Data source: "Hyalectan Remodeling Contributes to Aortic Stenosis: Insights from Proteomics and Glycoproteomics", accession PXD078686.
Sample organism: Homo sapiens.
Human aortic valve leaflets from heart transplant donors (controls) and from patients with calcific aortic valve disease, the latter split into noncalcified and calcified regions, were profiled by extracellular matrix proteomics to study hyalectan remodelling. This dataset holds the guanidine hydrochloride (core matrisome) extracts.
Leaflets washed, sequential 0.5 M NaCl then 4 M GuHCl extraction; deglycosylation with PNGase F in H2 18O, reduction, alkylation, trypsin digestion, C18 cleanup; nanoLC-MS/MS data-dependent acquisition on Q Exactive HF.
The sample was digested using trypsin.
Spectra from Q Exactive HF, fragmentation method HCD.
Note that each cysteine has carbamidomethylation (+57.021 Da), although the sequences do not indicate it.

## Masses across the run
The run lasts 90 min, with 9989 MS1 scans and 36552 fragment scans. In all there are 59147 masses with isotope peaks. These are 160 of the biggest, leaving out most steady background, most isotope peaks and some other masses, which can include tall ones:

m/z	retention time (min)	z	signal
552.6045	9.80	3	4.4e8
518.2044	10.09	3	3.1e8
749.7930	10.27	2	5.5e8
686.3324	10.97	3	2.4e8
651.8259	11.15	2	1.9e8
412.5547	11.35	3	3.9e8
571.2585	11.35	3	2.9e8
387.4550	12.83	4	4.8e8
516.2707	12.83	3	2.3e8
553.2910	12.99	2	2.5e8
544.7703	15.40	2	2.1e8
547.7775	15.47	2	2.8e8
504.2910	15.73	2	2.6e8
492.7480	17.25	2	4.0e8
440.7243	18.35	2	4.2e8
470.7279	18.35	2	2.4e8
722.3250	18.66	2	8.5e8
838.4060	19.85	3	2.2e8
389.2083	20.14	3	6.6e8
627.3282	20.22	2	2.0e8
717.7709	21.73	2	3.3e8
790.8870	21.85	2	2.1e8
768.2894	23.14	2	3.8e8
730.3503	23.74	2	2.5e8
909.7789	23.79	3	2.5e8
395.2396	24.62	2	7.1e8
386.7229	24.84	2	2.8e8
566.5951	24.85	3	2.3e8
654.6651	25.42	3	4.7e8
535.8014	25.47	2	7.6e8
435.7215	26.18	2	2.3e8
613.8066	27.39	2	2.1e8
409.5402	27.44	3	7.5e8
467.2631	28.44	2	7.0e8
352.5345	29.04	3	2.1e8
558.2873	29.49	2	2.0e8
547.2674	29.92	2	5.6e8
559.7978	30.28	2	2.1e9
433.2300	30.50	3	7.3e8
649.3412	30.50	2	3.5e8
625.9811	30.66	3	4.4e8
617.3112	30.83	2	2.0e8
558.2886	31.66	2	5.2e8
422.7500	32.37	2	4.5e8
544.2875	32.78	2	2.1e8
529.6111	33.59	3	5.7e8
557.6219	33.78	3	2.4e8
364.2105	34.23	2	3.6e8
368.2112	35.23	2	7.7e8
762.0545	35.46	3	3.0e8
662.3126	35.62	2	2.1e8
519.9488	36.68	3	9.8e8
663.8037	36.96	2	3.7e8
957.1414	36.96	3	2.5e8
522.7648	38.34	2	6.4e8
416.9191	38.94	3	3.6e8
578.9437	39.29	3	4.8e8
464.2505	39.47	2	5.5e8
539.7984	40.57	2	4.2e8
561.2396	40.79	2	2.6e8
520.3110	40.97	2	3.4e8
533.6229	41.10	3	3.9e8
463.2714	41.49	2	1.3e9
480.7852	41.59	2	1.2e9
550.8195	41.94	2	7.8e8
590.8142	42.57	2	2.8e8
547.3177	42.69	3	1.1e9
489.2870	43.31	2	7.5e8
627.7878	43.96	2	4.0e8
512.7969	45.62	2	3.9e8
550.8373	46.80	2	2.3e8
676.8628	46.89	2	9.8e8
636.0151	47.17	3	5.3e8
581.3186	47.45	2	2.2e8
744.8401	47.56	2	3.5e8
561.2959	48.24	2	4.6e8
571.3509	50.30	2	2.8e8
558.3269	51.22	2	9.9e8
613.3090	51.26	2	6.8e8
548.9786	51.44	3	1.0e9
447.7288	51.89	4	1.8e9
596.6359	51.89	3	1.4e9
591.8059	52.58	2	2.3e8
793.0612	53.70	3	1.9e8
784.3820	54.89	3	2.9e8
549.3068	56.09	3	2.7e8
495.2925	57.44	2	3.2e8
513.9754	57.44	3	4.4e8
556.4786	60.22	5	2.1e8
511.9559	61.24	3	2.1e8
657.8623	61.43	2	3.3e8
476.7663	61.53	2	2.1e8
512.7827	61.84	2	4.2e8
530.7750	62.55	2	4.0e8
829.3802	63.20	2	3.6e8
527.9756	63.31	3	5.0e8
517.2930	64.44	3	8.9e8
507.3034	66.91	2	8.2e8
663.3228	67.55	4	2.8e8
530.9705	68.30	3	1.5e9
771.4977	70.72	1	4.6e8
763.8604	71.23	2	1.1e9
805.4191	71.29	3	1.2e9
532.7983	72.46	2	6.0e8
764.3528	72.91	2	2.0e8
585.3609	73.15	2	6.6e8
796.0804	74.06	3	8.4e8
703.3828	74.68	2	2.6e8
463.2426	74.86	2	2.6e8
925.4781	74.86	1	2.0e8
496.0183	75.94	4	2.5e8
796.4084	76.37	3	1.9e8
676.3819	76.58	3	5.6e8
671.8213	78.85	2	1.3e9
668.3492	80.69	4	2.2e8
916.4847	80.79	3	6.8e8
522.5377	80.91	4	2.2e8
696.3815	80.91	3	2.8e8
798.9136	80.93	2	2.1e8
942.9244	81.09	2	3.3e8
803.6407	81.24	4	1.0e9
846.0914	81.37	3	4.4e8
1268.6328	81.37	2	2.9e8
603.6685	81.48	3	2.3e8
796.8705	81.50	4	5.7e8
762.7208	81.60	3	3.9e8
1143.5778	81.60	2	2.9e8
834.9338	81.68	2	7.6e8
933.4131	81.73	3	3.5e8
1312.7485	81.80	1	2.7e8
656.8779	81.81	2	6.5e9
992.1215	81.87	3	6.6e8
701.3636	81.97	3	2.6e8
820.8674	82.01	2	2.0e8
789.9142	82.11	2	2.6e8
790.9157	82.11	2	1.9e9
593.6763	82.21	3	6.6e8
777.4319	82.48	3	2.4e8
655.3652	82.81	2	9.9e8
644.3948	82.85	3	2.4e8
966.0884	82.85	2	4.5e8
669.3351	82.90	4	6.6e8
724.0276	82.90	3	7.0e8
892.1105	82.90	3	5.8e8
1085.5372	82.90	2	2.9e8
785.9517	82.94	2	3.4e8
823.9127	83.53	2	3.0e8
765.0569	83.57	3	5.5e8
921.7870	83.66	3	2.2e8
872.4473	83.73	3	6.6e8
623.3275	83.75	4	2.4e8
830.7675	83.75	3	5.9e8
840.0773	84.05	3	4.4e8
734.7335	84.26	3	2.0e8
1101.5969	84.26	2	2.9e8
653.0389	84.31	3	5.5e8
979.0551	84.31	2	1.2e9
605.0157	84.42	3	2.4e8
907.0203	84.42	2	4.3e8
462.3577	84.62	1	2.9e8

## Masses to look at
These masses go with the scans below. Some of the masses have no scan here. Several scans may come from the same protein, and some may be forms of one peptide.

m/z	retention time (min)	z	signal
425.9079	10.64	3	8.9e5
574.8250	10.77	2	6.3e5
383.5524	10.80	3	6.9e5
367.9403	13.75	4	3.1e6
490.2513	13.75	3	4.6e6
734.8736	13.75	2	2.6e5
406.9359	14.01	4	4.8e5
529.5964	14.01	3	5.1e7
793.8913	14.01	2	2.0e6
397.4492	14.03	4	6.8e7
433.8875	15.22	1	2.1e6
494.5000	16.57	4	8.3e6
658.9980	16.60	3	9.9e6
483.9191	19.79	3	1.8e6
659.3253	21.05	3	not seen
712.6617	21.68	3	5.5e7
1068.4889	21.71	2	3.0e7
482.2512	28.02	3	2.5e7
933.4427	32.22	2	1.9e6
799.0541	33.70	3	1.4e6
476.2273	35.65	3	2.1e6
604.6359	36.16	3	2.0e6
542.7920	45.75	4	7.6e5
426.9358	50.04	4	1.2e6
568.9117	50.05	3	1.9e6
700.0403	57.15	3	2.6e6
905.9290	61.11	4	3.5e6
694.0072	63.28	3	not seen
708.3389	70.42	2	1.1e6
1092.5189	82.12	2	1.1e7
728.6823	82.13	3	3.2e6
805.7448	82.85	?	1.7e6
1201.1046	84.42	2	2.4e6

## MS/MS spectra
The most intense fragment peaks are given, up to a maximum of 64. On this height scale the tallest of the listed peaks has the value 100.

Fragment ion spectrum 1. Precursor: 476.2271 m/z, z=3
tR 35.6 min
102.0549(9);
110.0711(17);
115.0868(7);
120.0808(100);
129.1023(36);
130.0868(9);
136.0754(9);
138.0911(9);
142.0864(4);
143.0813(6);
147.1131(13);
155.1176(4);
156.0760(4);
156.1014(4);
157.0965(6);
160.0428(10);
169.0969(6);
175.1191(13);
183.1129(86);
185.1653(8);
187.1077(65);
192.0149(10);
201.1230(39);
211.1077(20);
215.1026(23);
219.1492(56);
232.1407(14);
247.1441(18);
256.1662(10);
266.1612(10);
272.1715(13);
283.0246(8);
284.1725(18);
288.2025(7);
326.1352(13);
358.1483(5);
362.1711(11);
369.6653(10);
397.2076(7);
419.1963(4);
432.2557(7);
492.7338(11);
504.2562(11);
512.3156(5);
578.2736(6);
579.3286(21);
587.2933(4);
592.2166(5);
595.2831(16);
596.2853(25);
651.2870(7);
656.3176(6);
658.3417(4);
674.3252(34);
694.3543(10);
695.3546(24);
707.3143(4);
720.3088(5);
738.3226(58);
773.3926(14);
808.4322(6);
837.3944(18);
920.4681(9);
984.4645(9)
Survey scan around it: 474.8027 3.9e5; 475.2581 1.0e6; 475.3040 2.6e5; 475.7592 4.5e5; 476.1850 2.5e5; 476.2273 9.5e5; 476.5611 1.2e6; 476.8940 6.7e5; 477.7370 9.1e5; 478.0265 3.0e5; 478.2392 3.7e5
Match: EVDVFVSM[Oxidation]GYHK
Probability correct: 99%
Assigned peaks: {"102.0549": "a1", "110.0711": "immonium H", "120.0808": "immonium F", "129.1023": "y1-H2O", "130.0868": "y1-NH3", "136.0754": "immonium Y", "147.1131": "y1", "201.1230": "a2", "211.1077": "b2-H2O", "266.1612": "y2-H2O", "284.1725": "y2", "326.1352": "b3-H2O", "358.1483": "int. GYH", "362.1711": "int. DVF", "369.6653": "y6++", "419.1963": "y7++", "492.7338": "y8++", "504.2562": "y4", "587.2933": "y5-CH4SO", "651.2870": "y5", "674.3252": "y6-CH4SO", "720.3088": "y6-H2O", "738.3226": "y6", "773.3926": "y7-CH4SO", "837.3944": "y7", "920.4681": "y8-CH4SO", "984.4645": "y8"}

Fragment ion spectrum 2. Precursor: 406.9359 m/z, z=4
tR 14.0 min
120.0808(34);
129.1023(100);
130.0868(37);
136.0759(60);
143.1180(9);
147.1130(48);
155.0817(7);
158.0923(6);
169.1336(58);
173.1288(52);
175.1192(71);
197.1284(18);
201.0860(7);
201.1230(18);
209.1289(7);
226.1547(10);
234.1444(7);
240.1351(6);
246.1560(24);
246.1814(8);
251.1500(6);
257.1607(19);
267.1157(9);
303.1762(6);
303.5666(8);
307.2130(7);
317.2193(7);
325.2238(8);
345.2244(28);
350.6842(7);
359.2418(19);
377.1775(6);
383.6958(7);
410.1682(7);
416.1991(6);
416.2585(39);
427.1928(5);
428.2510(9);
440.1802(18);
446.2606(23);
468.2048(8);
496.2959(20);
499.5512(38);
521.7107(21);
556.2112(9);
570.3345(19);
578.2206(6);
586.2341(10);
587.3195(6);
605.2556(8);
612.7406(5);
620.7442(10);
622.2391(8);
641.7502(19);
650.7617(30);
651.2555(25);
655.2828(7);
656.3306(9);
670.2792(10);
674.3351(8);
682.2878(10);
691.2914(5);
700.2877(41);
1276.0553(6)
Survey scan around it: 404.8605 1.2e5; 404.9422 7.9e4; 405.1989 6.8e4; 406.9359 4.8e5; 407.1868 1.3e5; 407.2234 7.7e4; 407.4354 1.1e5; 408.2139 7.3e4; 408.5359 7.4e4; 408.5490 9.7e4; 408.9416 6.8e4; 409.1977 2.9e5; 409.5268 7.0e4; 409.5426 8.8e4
Match: unassigned

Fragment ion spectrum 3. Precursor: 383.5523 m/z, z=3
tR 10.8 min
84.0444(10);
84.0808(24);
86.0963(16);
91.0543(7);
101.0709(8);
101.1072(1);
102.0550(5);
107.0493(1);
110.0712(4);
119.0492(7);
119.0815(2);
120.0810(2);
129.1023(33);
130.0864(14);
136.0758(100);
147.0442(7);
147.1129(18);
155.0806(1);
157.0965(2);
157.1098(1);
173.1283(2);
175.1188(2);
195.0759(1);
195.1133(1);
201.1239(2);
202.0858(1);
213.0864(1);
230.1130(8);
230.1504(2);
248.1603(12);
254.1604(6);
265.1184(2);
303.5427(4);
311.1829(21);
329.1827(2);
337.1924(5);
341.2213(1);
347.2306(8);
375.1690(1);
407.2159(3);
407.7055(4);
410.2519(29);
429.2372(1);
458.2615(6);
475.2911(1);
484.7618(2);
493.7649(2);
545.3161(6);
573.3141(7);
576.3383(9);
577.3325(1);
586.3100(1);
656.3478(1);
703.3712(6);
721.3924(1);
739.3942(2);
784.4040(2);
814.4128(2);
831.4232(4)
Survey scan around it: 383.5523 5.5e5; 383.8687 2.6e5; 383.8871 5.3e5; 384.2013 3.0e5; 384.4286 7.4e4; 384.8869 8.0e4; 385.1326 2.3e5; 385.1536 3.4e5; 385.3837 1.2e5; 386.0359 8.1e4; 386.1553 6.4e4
Match: RPGVYTQVTK
Probability correct: 99%
Assigned peaks: {"84.0444": "immonium Q-NH3", "84.0808": "immonium K-NH3", "101.0709": "immonium Q", "101.1072": "immonium K", "129.1023": "y1-H2O", "130.0864": "y1-NH3", "136.0758": "immonium Y", "147.1129": "y1", "155.0806": "int. PG", "157.0965": "int. GV", "173.1283": "int. VT-CO", "201.1239": "int. VT", "230.1130": "int. TQ", "230.1504": "y2-H2O", "248.1603": "y2", "254.1604": "b2", "265.1184": "int. YT", "311.1829": "b3", "329.1827": "int. TQV", "347.2306": "y3", "410.2519": "b4", "458.2615": "y4-NH3", "475.2911": "y4", "545.3161": "a5", "573.3141": "b5", "576.3383": "y5", "656.3478": "b6-H2O", "721.3924": "y6-H2O", "739.3942": "y6", "784.4040": "b7-H2O"}

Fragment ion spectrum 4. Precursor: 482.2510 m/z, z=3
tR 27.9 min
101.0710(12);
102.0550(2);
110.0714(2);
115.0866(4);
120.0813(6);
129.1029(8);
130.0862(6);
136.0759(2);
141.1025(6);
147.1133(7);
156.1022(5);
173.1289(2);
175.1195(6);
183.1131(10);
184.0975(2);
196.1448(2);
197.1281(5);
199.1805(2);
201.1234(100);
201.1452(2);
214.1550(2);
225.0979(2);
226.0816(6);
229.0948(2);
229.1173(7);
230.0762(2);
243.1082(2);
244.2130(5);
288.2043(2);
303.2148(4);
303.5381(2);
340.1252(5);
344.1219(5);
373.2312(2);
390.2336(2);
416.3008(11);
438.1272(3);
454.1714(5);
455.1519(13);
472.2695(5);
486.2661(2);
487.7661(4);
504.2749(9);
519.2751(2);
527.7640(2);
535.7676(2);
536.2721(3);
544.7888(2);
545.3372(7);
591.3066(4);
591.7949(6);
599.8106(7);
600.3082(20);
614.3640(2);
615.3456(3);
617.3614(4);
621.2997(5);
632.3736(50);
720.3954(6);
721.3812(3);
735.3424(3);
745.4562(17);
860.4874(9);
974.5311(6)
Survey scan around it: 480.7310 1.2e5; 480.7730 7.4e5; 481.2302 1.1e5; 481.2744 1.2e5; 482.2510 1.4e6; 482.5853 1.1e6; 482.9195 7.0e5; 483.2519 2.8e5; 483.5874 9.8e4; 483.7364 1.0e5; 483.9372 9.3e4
Match: unidentified

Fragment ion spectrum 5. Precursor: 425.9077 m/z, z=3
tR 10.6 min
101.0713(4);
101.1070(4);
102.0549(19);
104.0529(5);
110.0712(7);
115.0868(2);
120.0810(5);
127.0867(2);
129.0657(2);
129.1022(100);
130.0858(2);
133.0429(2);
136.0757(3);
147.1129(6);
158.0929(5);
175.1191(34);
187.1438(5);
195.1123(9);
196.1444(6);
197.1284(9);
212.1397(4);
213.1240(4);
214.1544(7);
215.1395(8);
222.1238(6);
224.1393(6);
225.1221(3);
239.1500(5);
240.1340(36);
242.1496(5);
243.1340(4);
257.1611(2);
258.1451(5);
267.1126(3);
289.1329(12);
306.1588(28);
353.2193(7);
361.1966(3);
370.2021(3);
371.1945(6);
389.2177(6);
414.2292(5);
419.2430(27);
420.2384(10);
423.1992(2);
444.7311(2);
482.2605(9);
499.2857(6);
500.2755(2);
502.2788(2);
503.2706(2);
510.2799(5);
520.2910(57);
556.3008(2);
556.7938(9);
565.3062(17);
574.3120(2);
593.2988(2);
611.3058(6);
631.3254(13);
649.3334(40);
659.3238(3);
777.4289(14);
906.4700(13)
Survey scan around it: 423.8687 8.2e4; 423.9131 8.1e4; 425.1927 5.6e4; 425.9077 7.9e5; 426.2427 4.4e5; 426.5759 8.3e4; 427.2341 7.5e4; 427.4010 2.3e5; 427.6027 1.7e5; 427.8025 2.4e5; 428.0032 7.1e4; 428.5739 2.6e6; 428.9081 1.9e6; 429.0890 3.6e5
Match: KQLEKETLMR
Probability correct: 99%
Assigned peaks: {"101.0713": "immonium Q", "101.1070": "a1", "102.0549": "immonium E", "104.0529": "immonium M", "120.0810": "b2-H2O++", "158.0929": "y1-NH3", "175.1191": "y1", "187.1438": "int. TL-CO", "197.1284": "int. TL-H2O", "214.1544": "int. QL-CO", "215.1395": "int. TL", "225.1221": "int. LE-H2O", "239.1500": "b2-H2O", "240.1340": "b2-NH3", "242.1496": "int. QL", "243.1340": "int. LE", "257.1611": "b2", "258.1451": "int. EK", "289.1329": "y2-NH3", "306.1588": "y2", "353.2193": "b3-NH3", "370.2021": "b6-NH3++", "371.1945": "int. QLE", "389.2177": "y6++", "419.2430": "y3", "444.7311": "y7-H2O++", "482.2605": "b4-NH3", "499.2857": "b4", "502.2788": "y4-H2O", "510.2799": "y8++", "520.2910": "y4", "565.3062": "y9-H2O++", "574.3120": "y9++", "631.3254": "y5-H2O", "649.3334": "y5", "777.4289": "y6", "906.4700": "y7"}

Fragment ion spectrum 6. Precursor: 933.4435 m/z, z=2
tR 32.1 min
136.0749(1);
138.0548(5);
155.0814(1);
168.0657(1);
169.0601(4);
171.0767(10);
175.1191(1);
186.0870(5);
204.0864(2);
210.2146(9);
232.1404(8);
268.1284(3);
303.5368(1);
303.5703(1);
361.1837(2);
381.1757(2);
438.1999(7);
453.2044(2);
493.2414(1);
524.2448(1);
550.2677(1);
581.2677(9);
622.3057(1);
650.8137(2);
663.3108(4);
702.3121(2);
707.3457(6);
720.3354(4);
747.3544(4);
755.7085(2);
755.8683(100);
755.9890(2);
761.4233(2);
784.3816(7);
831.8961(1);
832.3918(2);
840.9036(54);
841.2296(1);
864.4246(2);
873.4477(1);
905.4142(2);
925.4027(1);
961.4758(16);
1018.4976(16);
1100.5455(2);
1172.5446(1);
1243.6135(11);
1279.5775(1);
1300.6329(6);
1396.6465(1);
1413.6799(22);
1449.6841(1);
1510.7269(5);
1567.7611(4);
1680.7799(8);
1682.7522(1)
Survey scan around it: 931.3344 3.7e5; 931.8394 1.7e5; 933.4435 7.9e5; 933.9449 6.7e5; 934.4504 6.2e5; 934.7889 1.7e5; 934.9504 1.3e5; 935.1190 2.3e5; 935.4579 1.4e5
Match: GQP[Oxidation]GPP[Oxidation]GPQGPP[Oxidation]GIGYEGR
Probability correct: 75%
Assigned peaks: {"136.0749": "immonium Y", "155.0814": "int. GP", "169.0601": "b2-NH3", "171.0767": "int. P[Oxidation]G", "175.1191": "y1", "186.0870": "b2", "232.1404": "y2", "268.1284": "int. P[Oxidation]GP", "361.1837": "y3", "381.1757": "int. P[Oxidation]GPP[Oxidation]", "438.1999": "int. P[Oxidation]GPP[Oxidation]G", "453.2044": "b5", "493.2414": "int. PP[Oxidation]GPQ", "524.2448": "y4", "581.2677": "y5", "622.3057": "y12++", "650.8137": "y13++", "702.3121": "b8-H2O", "707.3457": "y14++", "720.3354": "b8", "747.3544": "y15-NH3++", "755.8683": "y15++", "784.3816": "y16++", "831.8961": "y17-H2O++", "832.3918": "y17-NH3++", "840.9036": "y17++", "864.4246": "y8", "905.4142": "b10", "961.4758": "y9", "1018.4976": "y10", "1172.5446": "b13", "1243.6135": "y12", "1300.6329": "y13", "1396.6465": "y14-NH3", "1413.6799": "y14", "1510.7269": "y15", "1567.7611": "y16", "1680.7799": "y17"}

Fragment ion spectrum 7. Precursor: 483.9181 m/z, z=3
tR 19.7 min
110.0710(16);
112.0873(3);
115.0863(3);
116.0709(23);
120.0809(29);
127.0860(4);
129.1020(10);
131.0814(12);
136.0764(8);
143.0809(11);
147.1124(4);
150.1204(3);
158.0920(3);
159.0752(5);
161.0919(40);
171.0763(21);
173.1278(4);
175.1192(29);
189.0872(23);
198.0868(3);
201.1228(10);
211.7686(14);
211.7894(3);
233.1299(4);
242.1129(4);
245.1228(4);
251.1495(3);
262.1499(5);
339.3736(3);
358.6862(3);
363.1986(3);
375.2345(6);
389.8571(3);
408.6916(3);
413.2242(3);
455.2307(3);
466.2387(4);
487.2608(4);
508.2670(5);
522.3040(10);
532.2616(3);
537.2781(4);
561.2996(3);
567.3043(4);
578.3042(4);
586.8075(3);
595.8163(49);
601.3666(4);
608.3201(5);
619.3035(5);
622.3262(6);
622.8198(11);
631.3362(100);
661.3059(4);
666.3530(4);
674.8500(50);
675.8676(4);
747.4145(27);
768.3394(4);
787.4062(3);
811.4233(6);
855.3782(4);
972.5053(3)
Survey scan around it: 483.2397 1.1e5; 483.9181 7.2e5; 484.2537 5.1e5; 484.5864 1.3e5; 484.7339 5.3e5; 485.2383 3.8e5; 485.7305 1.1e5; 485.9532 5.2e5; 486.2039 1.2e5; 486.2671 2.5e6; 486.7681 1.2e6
Match: TSAGTRQ[Deamidated]PQFISR
Probability correct: 95%
Assigned peaks: {"112.0873": "immonium R-NH3", "120.0809": "immonium F", "131.0814": "int. SA-CO", "158.0920": "y1-NH3", "159.0752": "int. SA", "161.0919": "a2", "171.0763": "b2-H2O", "173.1278": "int. IS-CO", "175.1192": "y1", "189.0872": "b2", "201.1228": "int. IS", "242.1129": "b3-H2O", "245.1228": "y2-NH3", "262.1499": "y2", "375.2345": "y3", "508.2670": "y8-NH3++", "522.3040": "y4", "567.3043": "y9++", "586.8075": "y10-H2O++", "595.8163": "y10++", "622.3262": "y11-H2O++", "622.8198": "y11-NH3++", "631.3362": "y11++", "674.8500": "y12++", "747.4145": "y6"}

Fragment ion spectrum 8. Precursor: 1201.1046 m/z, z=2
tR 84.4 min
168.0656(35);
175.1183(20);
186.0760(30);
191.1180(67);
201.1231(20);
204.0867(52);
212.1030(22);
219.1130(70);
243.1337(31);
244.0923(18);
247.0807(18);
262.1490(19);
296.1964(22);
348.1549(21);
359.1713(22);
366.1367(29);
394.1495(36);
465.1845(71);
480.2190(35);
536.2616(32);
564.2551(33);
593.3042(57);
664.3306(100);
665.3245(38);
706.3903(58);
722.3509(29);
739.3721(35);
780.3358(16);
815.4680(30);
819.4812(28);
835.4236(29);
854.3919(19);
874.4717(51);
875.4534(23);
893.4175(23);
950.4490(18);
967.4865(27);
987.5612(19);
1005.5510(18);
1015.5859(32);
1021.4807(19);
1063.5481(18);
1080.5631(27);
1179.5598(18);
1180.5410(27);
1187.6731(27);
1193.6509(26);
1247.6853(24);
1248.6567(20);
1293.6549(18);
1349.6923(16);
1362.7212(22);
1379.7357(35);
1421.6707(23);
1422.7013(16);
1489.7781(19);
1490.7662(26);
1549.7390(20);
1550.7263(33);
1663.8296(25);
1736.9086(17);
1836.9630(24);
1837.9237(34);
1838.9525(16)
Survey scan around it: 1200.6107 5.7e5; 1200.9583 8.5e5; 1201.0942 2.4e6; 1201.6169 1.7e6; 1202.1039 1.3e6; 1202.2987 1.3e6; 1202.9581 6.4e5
Match: ISRGYDFAAVLEWFAERVDR at M+1
Probability correct: 35%
Also possible: VCLAEVYQDKALVGDFM[Oxidation]NRR at M+1, probability 5%
Assigned peaks (best match): {"175.1183": "y1", "201.1231": "b2", "875.4534": "y7-NH3", "893.4175": "b8-NH3", "1080.5631": "b10", "1193.6509": "b11", "1490.7662": "y12", "1837.9237": "b16-H2O"}

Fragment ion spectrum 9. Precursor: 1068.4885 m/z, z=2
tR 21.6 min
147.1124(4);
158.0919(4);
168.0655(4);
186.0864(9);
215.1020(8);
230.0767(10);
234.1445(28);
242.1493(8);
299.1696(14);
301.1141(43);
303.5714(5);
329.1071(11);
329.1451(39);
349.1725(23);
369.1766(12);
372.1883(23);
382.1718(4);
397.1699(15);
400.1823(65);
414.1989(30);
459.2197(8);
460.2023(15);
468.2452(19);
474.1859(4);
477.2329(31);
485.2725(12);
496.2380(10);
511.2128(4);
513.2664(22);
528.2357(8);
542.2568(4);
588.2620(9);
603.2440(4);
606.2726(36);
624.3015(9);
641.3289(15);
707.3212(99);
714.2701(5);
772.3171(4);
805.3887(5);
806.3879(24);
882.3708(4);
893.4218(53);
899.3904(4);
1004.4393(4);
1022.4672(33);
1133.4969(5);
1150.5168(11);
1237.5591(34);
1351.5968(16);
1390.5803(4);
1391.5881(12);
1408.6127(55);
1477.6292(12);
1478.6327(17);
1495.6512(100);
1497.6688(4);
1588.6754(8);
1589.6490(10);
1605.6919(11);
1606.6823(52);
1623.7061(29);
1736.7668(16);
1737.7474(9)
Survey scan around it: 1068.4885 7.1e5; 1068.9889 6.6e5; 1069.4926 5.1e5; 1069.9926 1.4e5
Match: VDNALQSGNSQESVTEQDSK
Probability correct: 99%
Assigned peaks: {"147.1124": "y1", "158.0919": "int. NA-CO", "186.0864": "int. NA", "215.1020": "b2", "230.0767": "int. DN", "234.1445": "y2", "242.1493": "int. LQ", "299.1696": "int. NAL", "301.1141": "int. DNA", "329.1451": "b3", "349.1725": "y3", "372.1883": "a4", "382.1718": "b4-H2O", "400.1823": "b4", "414.1989": "int. DNAL", "459.2197": "y4-H2O", "460.2023": "y4-NH3", "474.1859": "int. TEQD", "477.2329": "y4", "485.2725": "a5", "496.2380": "b5-NH3", "513.2664": "b5", "588.2620": "y5-H2O", "606.2726": "y5", "624.3015": "b6-NH3", "641.3289": "b6", "707.3212": "y6", "806.3879": "y7", "893.4218": "y8", "1022.4672": "y9", "1133.4969": "y10-NH3", "1150.5168": "y10", "1237.5591": "y11", "1351.5968": "y12", "1391.5881": "y13-NH3", "1408.6127": "y13", "1477.6292": "y14-H2O", "1478.6327": "y14-NH3", "1495.6512": "y14", "1605.6919": "y15-H2O", "1606.6823": "y15-NH3", "1623.7061": "y15"}

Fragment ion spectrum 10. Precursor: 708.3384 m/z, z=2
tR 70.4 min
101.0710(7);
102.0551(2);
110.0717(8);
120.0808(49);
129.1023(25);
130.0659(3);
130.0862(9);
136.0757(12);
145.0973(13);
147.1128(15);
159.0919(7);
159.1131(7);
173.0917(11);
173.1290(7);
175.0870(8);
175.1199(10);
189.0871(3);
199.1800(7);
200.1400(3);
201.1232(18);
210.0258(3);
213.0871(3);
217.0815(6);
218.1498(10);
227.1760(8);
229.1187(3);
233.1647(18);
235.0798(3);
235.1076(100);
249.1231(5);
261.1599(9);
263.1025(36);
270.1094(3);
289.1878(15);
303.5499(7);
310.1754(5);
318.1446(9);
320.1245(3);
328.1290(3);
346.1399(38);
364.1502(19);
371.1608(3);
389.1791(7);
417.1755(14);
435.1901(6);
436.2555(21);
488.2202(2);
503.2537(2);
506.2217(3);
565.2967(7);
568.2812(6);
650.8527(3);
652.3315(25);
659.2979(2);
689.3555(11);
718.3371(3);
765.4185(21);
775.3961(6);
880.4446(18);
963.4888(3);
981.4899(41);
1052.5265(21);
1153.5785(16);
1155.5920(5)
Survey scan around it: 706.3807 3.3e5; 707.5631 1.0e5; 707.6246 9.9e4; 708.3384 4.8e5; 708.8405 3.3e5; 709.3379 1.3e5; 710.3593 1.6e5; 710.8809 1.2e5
Match: DFTATDLSEFAAK
Probability correct: 99%
Assigned peaks: {"102.0551": "immonium E", "120.0808": "immonium F", "129.1023": "y1-H2O", "130.0862": "y1-NH3", "145.0973": "int. TA-CO", "147.1128": "y1", "173.0917": "int. TA", "189.0871": "int. TD-CO", "200.1400": "y2-H2O", "201.1232": "y2-NH3", "217.0815": "int. TD", "218.1498": "y2", "229.1187": "int. DL", "235.1076": "a2", "249.1231": "int. FT", "263.1025": "b2", "289.1878": "y3", "346.1399": "b3-H2O", "364.1502": "b3", "417.1755": "b4-H2O", "435.1901": "b4", "436.2555": "y4", "565.2967": "y5", "568.2812": "y11-H2O++", "652.3315": "y6", "765.4185": "y7", "880.4446": "y8", "981.4899": "y9", "1052.5265": "y10", "1153.5785": "y11"}

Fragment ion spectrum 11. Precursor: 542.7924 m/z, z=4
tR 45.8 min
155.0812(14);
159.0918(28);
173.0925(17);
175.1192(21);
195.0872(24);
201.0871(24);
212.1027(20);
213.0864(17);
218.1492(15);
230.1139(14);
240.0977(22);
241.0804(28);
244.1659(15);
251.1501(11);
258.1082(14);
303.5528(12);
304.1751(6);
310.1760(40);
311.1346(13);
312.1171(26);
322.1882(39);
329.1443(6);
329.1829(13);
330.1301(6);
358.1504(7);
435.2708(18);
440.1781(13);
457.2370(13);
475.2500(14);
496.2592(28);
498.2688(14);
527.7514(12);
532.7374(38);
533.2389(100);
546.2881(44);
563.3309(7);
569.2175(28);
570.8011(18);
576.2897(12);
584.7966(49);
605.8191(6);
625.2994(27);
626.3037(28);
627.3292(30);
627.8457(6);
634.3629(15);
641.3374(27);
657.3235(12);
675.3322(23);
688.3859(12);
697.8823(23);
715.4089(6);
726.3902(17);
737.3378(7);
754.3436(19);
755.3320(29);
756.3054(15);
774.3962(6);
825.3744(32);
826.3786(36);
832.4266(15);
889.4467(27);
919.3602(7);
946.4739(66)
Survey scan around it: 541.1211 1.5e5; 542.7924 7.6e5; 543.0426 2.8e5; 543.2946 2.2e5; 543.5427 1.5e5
Match: AIHIQAENGPHLLVEAEQAK
Probability correct: 99%
Assigned peaks: {"218.1492": "y2", "304.1751": "b3-H2O", "311.1346": "int. QAE-H2O", "312.1171": "int. EAE-H2O", "322.1882": "b3", "329.1443": "int. QAE", "329.1829": "y3-NH3", "330.1301": "int. EAE", "435.2708": "b4", "457.2370": "y4-H2O", "475.2500": "y4", "546.2881": "y5", "563.3309": "b5", "576.2897": "b11-NH3++", "584.7966": "b11++", "634.3629": "b6", "641.3374": "b12++", "657.3235": "y6-H2O", "675.3322": "y6", "697.8823": "b13++", "774.3962": "y7"}

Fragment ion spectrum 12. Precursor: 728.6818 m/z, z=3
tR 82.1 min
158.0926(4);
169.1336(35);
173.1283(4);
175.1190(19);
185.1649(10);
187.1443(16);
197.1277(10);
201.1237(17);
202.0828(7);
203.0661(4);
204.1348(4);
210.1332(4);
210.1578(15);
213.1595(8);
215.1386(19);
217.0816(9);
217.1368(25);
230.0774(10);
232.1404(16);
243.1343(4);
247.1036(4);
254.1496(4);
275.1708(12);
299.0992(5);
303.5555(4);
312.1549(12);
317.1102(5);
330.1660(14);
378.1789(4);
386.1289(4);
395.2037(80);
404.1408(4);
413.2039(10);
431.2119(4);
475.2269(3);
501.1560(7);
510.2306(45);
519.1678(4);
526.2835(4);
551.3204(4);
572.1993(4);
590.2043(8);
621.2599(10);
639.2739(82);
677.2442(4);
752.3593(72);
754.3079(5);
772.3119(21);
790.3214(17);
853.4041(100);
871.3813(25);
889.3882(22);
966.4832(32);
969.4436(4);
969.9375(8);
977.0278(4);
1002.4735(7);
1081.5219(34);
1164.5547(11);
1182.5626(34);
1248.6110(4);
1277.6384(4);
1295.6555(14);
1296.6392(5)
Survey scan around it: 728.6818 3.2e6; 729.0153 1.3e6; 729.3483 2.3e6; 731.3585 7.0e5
Match: GGSDSDASLVITDLTLEDYGR
Probability correct: 99%
Assigned peaks: {"158.0926": "y1-NH3", "173.1283": "int. SL-CO", "175.1190": "y1", "185.1649": "int. LV-CO", "187.1443": "int. IT-CO", "197.1277": "int. IT-H2O", "201.1237": "int. SL", "202.0828": "b3", "203.0661": "int. SD", "213.1595": "int. LV", "215.1386": "int. IT", "217.0816": "int. TD", "232.1404": "y2", "243.1343": "int. LE", "247.1036": "y4-NH3++", "299.0992": "b4-H2O", "312.1549": "int. ITD-H2O", "317.1102": "b4", "330.1660": "int. ITD", "378.1789": "y3-NH3", "386.1289": "b5-H2O", "395.2037": "y3", "404.1408": "b5", "431.2119": "int. TDLT", "501.1560": "b6-H2O", "510.2306": "y4", "519.1678": "b6", "572.1993": "b7-H2O", "590.2043": "b7", "621.2599": "y5-H2O", "639.2739": "y5", "752.3593": "y6", "772.3119": "b9-H2O", "790.3214": "b9", "853.4041": "y7", "871.3813": "b10-H2O", "889.3882": "b10", "966.4832": "y8", "1002.4735": "b11", "1081.5219": "y9", "1164.5547": "y10-H2O", "1182.5626": "y10", "1277.6384": "y11-H2O", "1295.6555": "y11"}

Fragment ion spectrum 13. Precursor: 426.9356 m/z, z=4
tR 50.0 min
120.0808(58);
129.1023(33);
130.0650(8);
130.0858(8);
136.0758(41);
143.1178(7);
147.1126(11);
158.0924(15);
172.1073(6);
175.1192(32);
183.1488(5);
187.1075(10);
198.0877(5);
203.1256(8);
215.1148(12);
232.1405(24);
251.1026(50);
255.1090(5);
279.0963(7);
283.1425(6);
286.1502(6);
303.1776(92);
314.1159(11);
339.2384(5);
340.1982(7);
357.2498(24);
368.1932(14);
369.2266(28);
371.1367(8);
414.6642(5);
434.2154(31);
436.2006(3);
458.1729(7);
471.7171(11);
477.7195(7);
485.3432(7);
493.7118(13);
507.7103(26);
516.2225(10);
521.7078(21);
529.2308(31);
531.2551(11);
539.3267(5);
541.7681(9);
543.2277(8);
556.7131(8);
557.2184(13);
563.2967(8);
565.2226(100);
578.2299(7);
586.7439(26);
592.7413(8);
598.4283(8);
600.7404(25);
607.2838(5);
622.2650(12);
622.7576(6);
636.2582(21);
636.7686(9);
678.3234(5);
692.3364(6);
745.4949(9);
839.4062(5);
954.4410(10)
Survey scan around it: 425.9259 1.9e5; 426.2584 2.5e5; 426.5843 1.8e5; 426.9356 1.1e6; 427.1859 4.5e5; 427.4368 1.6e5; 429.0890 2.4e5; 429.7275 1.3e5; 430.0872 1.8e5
Match: DWHGVPGQVDAAMAGR + a calcium ion in place of two protons (+37.947 Da) (site open)
Probability correct: 90%
Assigned peaks: {"158.0924": "y1-NH3", "175.1192": "y1", "215.1148": "y2-NH3", "232.1405": "y2", "283.1425": "int. PGQ", "286.1502": "y3-NH3", "303.1776": "y3", "434.2154": "y4", "458.1729": "b8++", "507.7103": "b9++", "556.7131": "b10-NH3++", "565.2226": "b10++", "600.7404": "b11++", "636.2582": "b12++"}

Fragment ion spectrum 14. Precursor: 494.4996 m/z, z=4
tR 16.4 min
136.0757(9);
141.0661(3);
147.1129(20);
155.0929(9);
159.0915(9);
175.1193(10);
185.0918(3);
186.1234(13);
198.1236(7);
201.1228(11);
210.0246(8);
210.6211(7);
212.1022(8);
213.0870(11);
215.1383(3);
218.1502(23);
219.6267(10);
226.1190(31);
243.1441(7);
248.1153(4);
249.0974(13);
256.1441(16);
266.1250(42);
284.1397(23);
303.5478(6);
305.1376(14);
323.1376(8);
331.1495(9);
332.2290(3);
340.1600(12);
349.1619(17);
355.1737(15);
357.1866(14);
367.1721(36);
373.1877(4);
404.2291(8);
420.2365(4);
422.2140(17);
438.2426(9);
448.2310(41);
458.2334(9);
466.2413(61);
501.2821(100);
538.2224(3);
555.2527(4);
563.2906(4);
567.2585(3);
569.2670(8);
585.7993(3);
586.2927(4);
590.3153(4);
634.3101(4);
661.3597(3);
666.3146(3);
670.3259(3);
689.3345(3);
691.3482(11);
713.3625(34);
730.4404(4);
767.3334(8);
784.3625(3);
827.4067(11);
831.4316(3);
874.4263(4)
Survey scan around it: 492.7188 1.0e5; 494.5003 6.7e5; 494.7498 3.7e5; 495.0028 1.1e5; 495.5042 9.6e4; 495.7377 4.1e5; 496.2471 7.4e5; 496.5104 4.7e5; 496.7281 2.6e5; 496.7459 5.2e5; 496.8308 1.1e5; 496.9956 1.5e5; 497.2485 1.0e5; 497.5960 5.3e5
Match: HQTVPQNTGGKNPDPWAK
Probability correct: 99%
Assigned peaks: {"147.1129": "y1", "159.0915": "immonium W", "185.0918": "int. PD-CO", "186.1234": "int. GK", "198.1236": "int. PQ-CO", "201.1228": "y2-NH3", "212.1022": "int. NP", "213.0870": "int. PD", "218.1502": "y2", "226.1190": "int. PQ", "243.1441": "int. KN", "248.1153": "b2-H2O", "249.0974": "b2-NH3", "256.1441": "int. PW-CO", "266.1250": "b2", "284.1397": "int. PW", "340.1600": "int. PQN", "349.1619": "b3-H2O", "355.1737": "int. PWA", "357.1866": "y6++", "367.1721": "b3", "404.2291": "y3", "448.2310": "b4-H2O", "466.2413": "b4", "501.2821": "y4", "555.2527": "int. PQNTGG", "563.2906": "b5", "567.2585": "int. PDPWA", "585.7993": "y11++", "634.3101": "y12-NH3++", "691.3482": "b6", "713.3625": "y6", "827.4067": "y7"}

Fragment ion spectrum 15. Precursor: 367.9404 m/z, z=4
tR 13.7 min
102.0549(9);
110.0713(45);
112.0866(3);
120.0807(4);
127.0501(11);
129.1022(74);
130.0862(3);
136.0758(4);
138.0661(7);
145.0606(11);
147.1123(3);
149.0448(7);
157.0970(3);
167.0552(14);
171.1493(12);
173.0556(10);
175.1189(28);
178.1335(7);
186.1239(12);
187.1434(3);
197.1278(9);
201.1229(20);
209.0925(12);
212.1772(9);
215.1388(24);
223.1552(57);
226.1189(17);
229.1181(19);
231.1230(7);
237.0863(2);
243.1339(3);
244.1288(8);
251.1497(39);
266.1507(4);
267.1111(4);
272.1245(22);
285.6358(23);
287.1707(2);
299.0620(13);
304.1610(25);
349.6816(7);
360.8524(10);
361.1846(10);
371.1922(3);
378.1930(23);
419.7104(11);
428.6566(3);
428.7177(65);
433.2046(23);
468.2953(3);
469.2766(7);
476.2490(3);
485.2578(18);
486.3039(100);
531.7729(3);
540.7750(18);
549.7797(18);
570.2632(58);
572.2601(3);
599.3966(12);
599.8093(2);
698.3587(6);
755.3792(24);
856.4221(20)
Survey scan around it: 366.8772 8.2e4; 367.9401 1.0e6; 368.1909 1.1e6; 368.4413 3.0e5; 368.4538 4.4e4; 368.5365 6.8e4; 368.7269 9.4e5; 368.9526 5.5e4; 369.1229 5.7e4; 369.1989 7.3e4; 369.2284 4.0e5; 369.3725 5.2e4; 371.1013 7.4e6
Match: DGVVEITGKHEER
Probability correct: 99%
Assigned peaks: {"102.0549": "immonium E", "110.0713": "immonium H", "112.0866": "immonium R-NH3", "129.1022": "int. GV-CO", "145.0606": "a2", "157.0970": "int. GV", "173.0556": "b2", "175.1189": "y1", "186.1239": "int. GK", "187.1434": "int. IT-CO", "197.1278": "int. IT-H2O", "201.1229": "int. VE-CO", "215.1388": "int. IT", "229.1181": "int. VE", "243.1339": "int. EI", "244.1288": "a3", "267.1111": "int. HE", "272.1245": "b3", "285.6358": "y4++", "287.1707": "int. TGK", "304.1610": "y2", "349.6816": "y5++", "371.1922": "b4", "378.1930": "y6++", "419.7104": "y7-H2O++", "428.7177": "y7++", "433.2046": "y3", "476.2490": "y8-H2O++", "485.2578": "y8++", "540.7750": "y9-H2O++", "549.7797": "y9++", "570.2632": "y4", "698.3587": "y5", "755.3792": "y6", "856.4221": "y7"}

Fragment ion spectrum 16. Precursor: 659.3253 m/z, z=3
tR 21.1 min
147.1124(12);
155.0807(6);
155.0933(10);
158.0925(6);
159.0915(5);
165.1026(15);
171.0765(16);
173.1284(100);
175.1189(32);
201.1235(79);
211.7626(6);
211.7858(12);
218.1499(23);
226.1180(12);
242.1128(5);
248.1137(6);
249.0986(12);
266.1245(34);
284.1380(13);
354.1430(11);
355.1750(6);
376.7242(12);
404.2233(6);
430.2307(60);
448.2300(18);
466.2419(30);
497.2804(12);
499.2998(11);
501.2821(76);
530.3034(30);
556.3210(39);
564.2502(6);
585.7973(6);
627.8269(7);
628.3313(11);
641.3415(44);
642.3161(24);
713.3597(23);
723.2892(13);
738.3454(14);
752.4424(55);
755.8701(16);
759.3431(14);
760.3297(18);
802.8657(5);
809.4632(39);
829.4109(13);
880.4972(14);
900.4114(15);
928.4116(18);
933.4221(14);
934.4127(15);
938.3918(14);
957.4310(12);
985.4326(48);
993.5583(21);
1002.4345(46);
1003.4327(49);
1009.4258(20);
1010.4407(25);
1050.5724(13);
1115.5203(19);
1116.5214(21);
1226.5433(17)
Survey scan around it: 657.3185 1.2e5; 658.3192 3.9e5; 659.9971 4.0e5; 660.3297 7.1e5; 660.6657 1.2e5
Compared with scan 14, the neutral mass is about 0.98 Da heavier. Recurring here: that scan's b2, b4, y1, y2, y4, y6 and y11++.
Match: HQTVPQN[Deamidated]TGGKNPDPWAK
Probability correct: 70%
Also possible: HQTVPQ[Deamidated]NTGGKNPDPWAK, probability 10%
Assigned peaks (best match): {"147.1124": "y1", "159.0915": "immonium W", "201.1235": "y2-NH3", "218.1499": "y2", "248.1137": "b2-H2O", "249.0986": "b2-NH3", "266.1245": "b2", "355.1750": "int. PWA", "448.2300": "b4-H2O", "466.2419": "b4", "501.2821": "y4", "585.7973": "y11++", "713.3597": "y6", "738.3454": "b14++", "755.8701": "y14++"}

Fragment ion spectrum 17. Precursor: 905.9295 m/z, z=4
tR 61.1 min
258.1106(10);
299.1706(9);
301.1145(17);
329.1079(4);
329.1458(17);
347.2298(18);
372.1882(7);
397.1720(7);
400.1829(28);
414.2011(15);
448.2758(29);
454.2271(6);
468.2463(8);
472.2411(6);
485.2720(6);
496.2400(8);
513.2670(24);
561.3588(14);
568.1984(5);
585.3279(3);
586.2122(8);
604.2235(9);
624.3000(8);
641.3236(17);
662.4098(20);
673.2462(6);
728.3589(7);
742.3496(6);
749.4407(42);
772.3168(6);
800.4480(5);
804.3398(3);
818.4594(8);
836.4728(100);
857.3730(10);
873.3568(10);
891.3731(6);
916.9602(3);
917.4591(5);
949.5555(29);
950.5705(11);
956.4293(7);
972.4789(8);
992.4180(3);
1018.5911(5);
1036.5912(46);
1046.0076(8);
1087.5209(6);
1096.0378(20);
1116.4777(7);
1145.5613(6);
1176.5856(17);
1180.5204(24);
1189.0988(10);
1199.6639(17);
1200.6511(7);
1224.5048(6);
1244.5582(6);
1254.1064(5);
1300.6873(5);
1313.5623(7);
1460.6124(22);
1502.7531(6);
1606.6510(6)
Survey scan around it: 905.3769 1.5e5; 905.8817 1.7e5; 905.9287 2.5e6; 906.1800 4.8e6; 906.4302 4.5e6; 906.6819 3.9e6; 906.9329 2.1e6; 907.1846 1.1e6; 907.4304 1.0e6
Compared with scan 9, the neutral mass is about 1484.73 Da heavier. The peaks in common include that scan's b3, b4, b5 and b6.
Match: VDNALQSGN[Deamidated]SQESVTEQDSKDSTYSLSSTLTLSK
Probability correct: 65%
Also possible: VDNALQSGNSQ[Deamidated]ESVTEQDSKDSTYSLSSTLTLSK, probability 20%
Assigned peaks (best match): {"258.1106": "int. QE", "299.1706": "int. NAL", "301.1145": "int. DNA", "329.1458": "b3", "347.2298": "y3", "372.1882": "a4", "400.1829": "b4", "414.2011": "int. DNAL", "448.2758": "y4", "485.2720": "a5", "496.2400": "b5-NH3", "513.2670": "b5", "561.3588": "y5", "624.3000": "b6-NH3", "641.3236": "b6", "662.4098": "y6", "728.3589": "b7", "749.4407": "y7", "818.4594": "y8-H2O", "836.4728": "y8", "916.9602": "y17++", "917.4591": "y17++ M+1", "949.5555": "y9", "972.4789": "y18-NH3++", "1018.5911": "y10-H2O", "1036.5912": "y10", "1087.5209": "y20-NH3++", "1096.0378": "y20++", "1145.5613": "y21++", "1189.0988": "y22++", "1199.6639": "y11", "1300.6873": "y12", "1313.5623": "b13-H2O", "1502.7531": "y14"}

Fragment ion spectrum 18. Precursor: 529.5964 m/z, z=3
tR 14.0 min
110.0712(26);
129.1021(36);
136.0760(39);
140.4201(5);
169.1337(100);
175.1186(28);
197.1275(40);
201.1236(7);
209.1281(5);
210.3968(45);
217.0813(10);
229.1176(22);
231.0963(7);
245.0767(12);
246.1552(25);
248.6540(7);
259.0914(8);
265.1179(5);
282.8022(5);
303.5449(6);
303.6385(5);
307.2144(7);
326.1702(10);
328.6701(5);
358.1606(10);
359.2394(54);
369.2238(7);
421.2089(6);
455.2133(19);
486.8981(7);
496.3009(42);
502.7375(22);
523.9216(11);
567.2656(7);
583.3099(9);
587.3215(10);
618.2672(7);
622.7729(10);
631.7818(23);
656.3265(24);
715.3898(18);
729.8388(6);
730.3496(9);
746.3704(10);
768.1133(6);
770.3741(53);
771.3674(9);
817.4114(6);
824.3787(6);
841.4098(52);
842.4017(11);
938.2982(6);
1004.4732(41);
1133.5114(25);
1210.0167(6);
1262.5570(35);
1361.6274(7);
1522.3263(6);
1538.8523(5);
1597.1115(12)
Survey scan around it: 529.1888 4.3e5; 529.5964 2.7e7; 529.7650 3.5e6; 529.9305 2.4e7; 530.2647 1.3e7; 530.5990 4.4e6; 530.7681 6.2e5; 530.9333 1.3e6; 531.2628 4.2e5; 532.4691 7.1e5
Match: KPVEEYANCHLAR
Probability correct: 99%
Assigned peaks: {"110.0712": "immonium H", "136.0760": "immonium Y", "169.1337": "int. PV-CO", "175.1186": "y1", "197.1275": "int. PV", "201.1236": "int. VE-CO", "209.1281": "b2-NH3", "229.1176": "int. VE", "231.0963": "int. EE-CO", "246.1552": "y2", "248.6540": "y4++", "259.0914": "int. EE", "307.2144": "b3-H2O", "326.1702": "int. PVE", "328.6701": "y5++", "358.1606": "int. VEE", "359.2394": "y3", "421.2089": "y7++", "455.2133": "int. PVEE", "486.8981": "y12+++", "496.3009": "y4", "502.7375": "y8++", "523.9216": "p-NH3+++", "567.2656": "y9++", "583.3099": "b5", "622.7729": "y10-H2O++", "631.7818": "y10++", "656.3265": "y5", "729.8388": "y12++", "746.3704": "b6", "770.3741": "y6", "817.4114": "b7", "824.3787": "y7-NH3", "841.4098": "y7", "1004.4732": "y8", "1133.5114": "y9", "1262.5570": "y10", "1361.6274": "y11"}

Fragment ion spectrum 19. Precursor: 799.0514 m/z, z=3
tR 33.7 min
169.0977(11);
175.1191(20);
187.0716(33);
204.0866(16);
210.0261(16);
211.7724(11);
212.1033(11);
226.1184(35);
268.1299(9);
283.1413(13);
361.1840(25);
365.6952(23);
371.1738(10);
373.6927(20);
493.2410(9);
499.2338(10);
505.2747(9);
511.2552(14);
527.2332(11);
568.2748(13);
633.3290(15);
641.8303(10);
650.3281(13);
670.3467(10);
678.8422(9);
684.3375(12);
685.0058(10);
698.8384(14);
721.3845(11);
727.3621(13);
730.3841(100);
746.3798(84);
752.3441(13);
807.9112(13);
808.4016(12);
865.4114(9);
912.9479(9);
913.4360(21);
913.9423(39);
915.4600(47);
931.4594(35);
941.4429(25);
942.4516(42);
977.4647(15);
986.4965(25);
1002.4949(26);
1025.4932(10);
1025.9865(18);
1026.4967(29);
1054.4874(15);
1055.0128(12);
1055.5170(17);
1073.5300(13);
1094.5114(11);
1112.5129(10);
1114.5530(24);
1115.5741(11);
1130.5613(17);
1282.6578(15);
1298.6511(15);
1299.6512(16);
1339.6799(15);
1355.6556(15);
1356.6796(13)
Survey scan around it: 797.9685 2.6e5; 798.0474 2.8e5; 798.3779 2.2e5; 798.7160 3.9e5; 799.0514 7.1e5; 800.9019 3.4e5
Match: NAQRHLSSWAMRNTNNHNSR at M+1
Probability correct: 15%
Also possible: LGERGHEEGFLNNSGEFLFNK at M+1, probability 10%
Assigned peaks (best match): {"175.1191": "y1", "371.1738": "y6++", "941.4429": "b16++", "1094.5114": "y9-H2O", "1112.5129": "y9"}

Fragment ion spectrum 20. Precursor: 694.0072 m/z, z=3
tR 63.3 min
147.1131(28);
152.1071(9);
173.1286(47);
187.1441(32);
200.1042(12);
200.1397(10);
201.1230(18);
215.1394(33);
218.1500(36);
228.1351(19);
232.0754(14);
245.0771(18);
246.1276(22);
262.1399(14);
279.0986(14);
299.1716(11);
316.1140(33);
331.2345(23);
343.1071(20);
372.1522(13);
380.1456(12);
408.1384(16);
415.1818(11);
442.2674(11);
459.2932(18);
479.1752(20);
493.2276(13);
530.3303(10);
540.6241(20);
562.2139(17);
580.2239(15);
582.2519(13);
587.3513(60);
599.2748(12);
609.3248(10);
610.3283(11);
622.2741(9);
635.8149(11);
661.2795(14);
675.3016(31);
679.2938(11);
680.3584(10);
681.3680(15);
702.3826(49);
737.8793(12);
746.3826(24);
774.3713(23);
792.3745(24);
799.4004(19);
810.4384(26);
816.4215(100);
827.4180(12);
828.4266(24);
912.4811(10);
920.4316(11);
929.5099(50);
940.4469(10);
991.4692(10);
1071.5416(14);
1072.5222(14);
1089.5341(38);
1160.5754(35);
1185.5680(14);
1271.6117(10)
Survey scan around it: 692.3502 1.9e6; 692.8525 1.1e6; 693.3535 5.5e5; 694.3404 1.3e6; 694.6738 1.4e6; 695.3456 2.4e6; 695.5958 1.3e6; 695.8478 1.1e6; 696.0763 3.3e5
Match: LTYDEAVQACLNDGAQIAK
Probability correct: 99%
Assigned peaks: {"147.1131": "y1", "187.1441": "a2", "200.1042": "int. QA", "200.1397": "y2-H2O", "201.1230": "y2-NH3", "215.1394": "b2", "218.1500": "y2", "228.1351": "int. VQ", "232.0754": "int. AC", "245.0771": "int. DE", "279.0986": "int. YD", "299.1716": "int. AVQ", "316.1140": "int. DEA", "331.2345": "y3", "372.1522": "int. DGAQ", "380.1456": "int. TYD", "408.1384": "int. YDE", "415.1818": "int. DEAV", "442.2674": "y4-NH3", "459.2932": "y4", "479.1752": "int. YDEA", "493.2276": "b4", "530.3303": "y5", "587.3513": "y6", "622.2741": "b5", "635.8149": "y12-H2O++", "675.3016": "b6-H2O", "702.3826": "y7", "774.3713": "b7-H2O", "792.3745": "b7", "799.4004": "y8-NH3", "816.4215": "y8", "912.4811": "y9-NH3", "920.4316": "b8", "929.5099": "y9", "991.4692": "b9", "1089.5341": "y10", "1160.5754": "y11", "1271.6117": "y12-NH3"}

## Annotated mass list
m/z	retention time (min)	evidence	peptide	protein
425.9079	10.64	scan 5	KQLEKETLMR	LMNB2
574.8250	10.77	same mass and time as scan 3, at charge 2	RPGVYTQVTK	HABP2
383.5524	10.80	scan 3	RPGVYTQVTK	HABP2
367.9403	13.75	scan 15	DGVVEITGKHEER	HSPB1
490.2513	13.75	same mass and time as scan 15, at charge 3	DGVVEITGKHEER	HSPB1
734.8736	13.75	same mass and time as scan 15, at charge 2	DGVVEITGKHEER	HSPB1
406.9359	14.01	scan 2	unlabelled	-
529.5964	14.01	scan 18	KPVEEYANCHLAR	TF
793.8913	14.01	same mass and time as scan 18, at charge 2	KPVEEYANCHLAR	TF
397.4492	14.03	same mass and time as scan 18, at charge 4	KPVEEYANCHLAR	TF
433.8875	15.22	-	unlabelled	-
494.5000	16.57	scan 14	HQTVPQNTGGKNPDPWAK	TF
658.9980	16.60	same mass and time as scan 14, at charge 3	HQTVPQNTGGKNPDPWAK	TF
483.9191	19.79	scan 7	TSAGTRQ[Deamidated]PQFISR	VTN
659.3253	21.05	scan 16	HQTVPQN[Deamidated]TGGKNPDPWAK (site uncertain)	TF
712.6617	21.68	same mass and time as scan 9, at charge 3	VDNALQSGNSQESVTEQDSK	Immunoglobulin kappa light chain (P0DOX7) (or a close relative)
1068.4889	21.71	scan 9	VDNALQSGNSQESVTEQDSK	Immunoglobulin kappa light chain (P0DOX7) (or a close relative)
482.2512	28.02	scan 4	unlabelled	-
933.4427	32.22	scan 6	GQP[Oxidation]GPP[Oxidation]GPQGPP[Oxidation]GIGYEGR (uncertain)	COL18A1, if the peptide is right
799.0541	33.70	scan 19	NAQRHLSSWAMRNTNNHNSR at M+1 (only a guess)	-
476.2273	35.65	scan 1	EVDVFVSM[Oxidation]GYHK	HAPLN1
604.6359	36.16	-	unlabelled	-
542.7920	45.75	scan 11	AIHIQAENGPHLLVEAEQAK	HAPLN1
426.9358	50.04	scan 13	DWHGVPGQVDAAMAGR and a calcium ion in place of two protons (+37.947 Da), position not fixed by the fragments	VTN
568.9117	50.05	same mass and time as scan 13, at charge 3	DWHGVPGQVDAAMAGR and a calcium ion in place of two protons (+37.947 Da), position not fixed by the fragments	VTN
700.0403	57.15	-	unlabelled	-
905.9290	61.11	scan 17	VDNALQSGN[Deamidated]SQESVTEQDSKDSTYSLSSTLTLSK (site uncertain)	Immunoglobulin kappa light chain (P0DOX7) (or a close relative)
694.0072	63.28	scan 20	LTYDEAVQACLNDGAQIAK	HAPLN1
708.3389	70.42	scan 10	DFTATDLSEFAAK	ACAA2
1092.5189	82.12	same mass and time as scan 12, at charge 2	GGSDSDASLVITDLTLEDYGR	HAPLN1
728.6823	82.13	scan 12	GGSDSDASLVITDLTLEDYGR	HAPLN1
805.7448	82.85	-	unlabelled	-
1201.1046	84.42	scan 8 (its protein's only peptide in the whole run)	ISRGYDFAAVLEWFAERVDR at M+1 (only a guess)	EHD3 (or a close relative), if the peptide is right (rests on one peptide)

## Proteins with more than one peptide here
- Scans 1, 11, 12 and 20: 4 peptides of Hyaluronan and proteoglycan link protein 1 (HAPLN1, P10915). These scans cover residues 29-48, 91-102, 116-136 and 270-288 of its 354 residues.
- Scans 7 and 13: 2 peptides of Vitronectin (VTN, P04004). These scans cover residues 325-353 of its 478 residues.
- Scans 9 and 17: 2 peptides of Immunoglobulin kappa light chain (P0DOX7). These scans cover residues 150-183 of its 214 residues. Each could also come from a close relative.
- Scans 14, 16 and 18: 2 peptides of Serotransferrin (TF, P02787). These scans cover residues 554-571 and 588-600 of its 698 residues.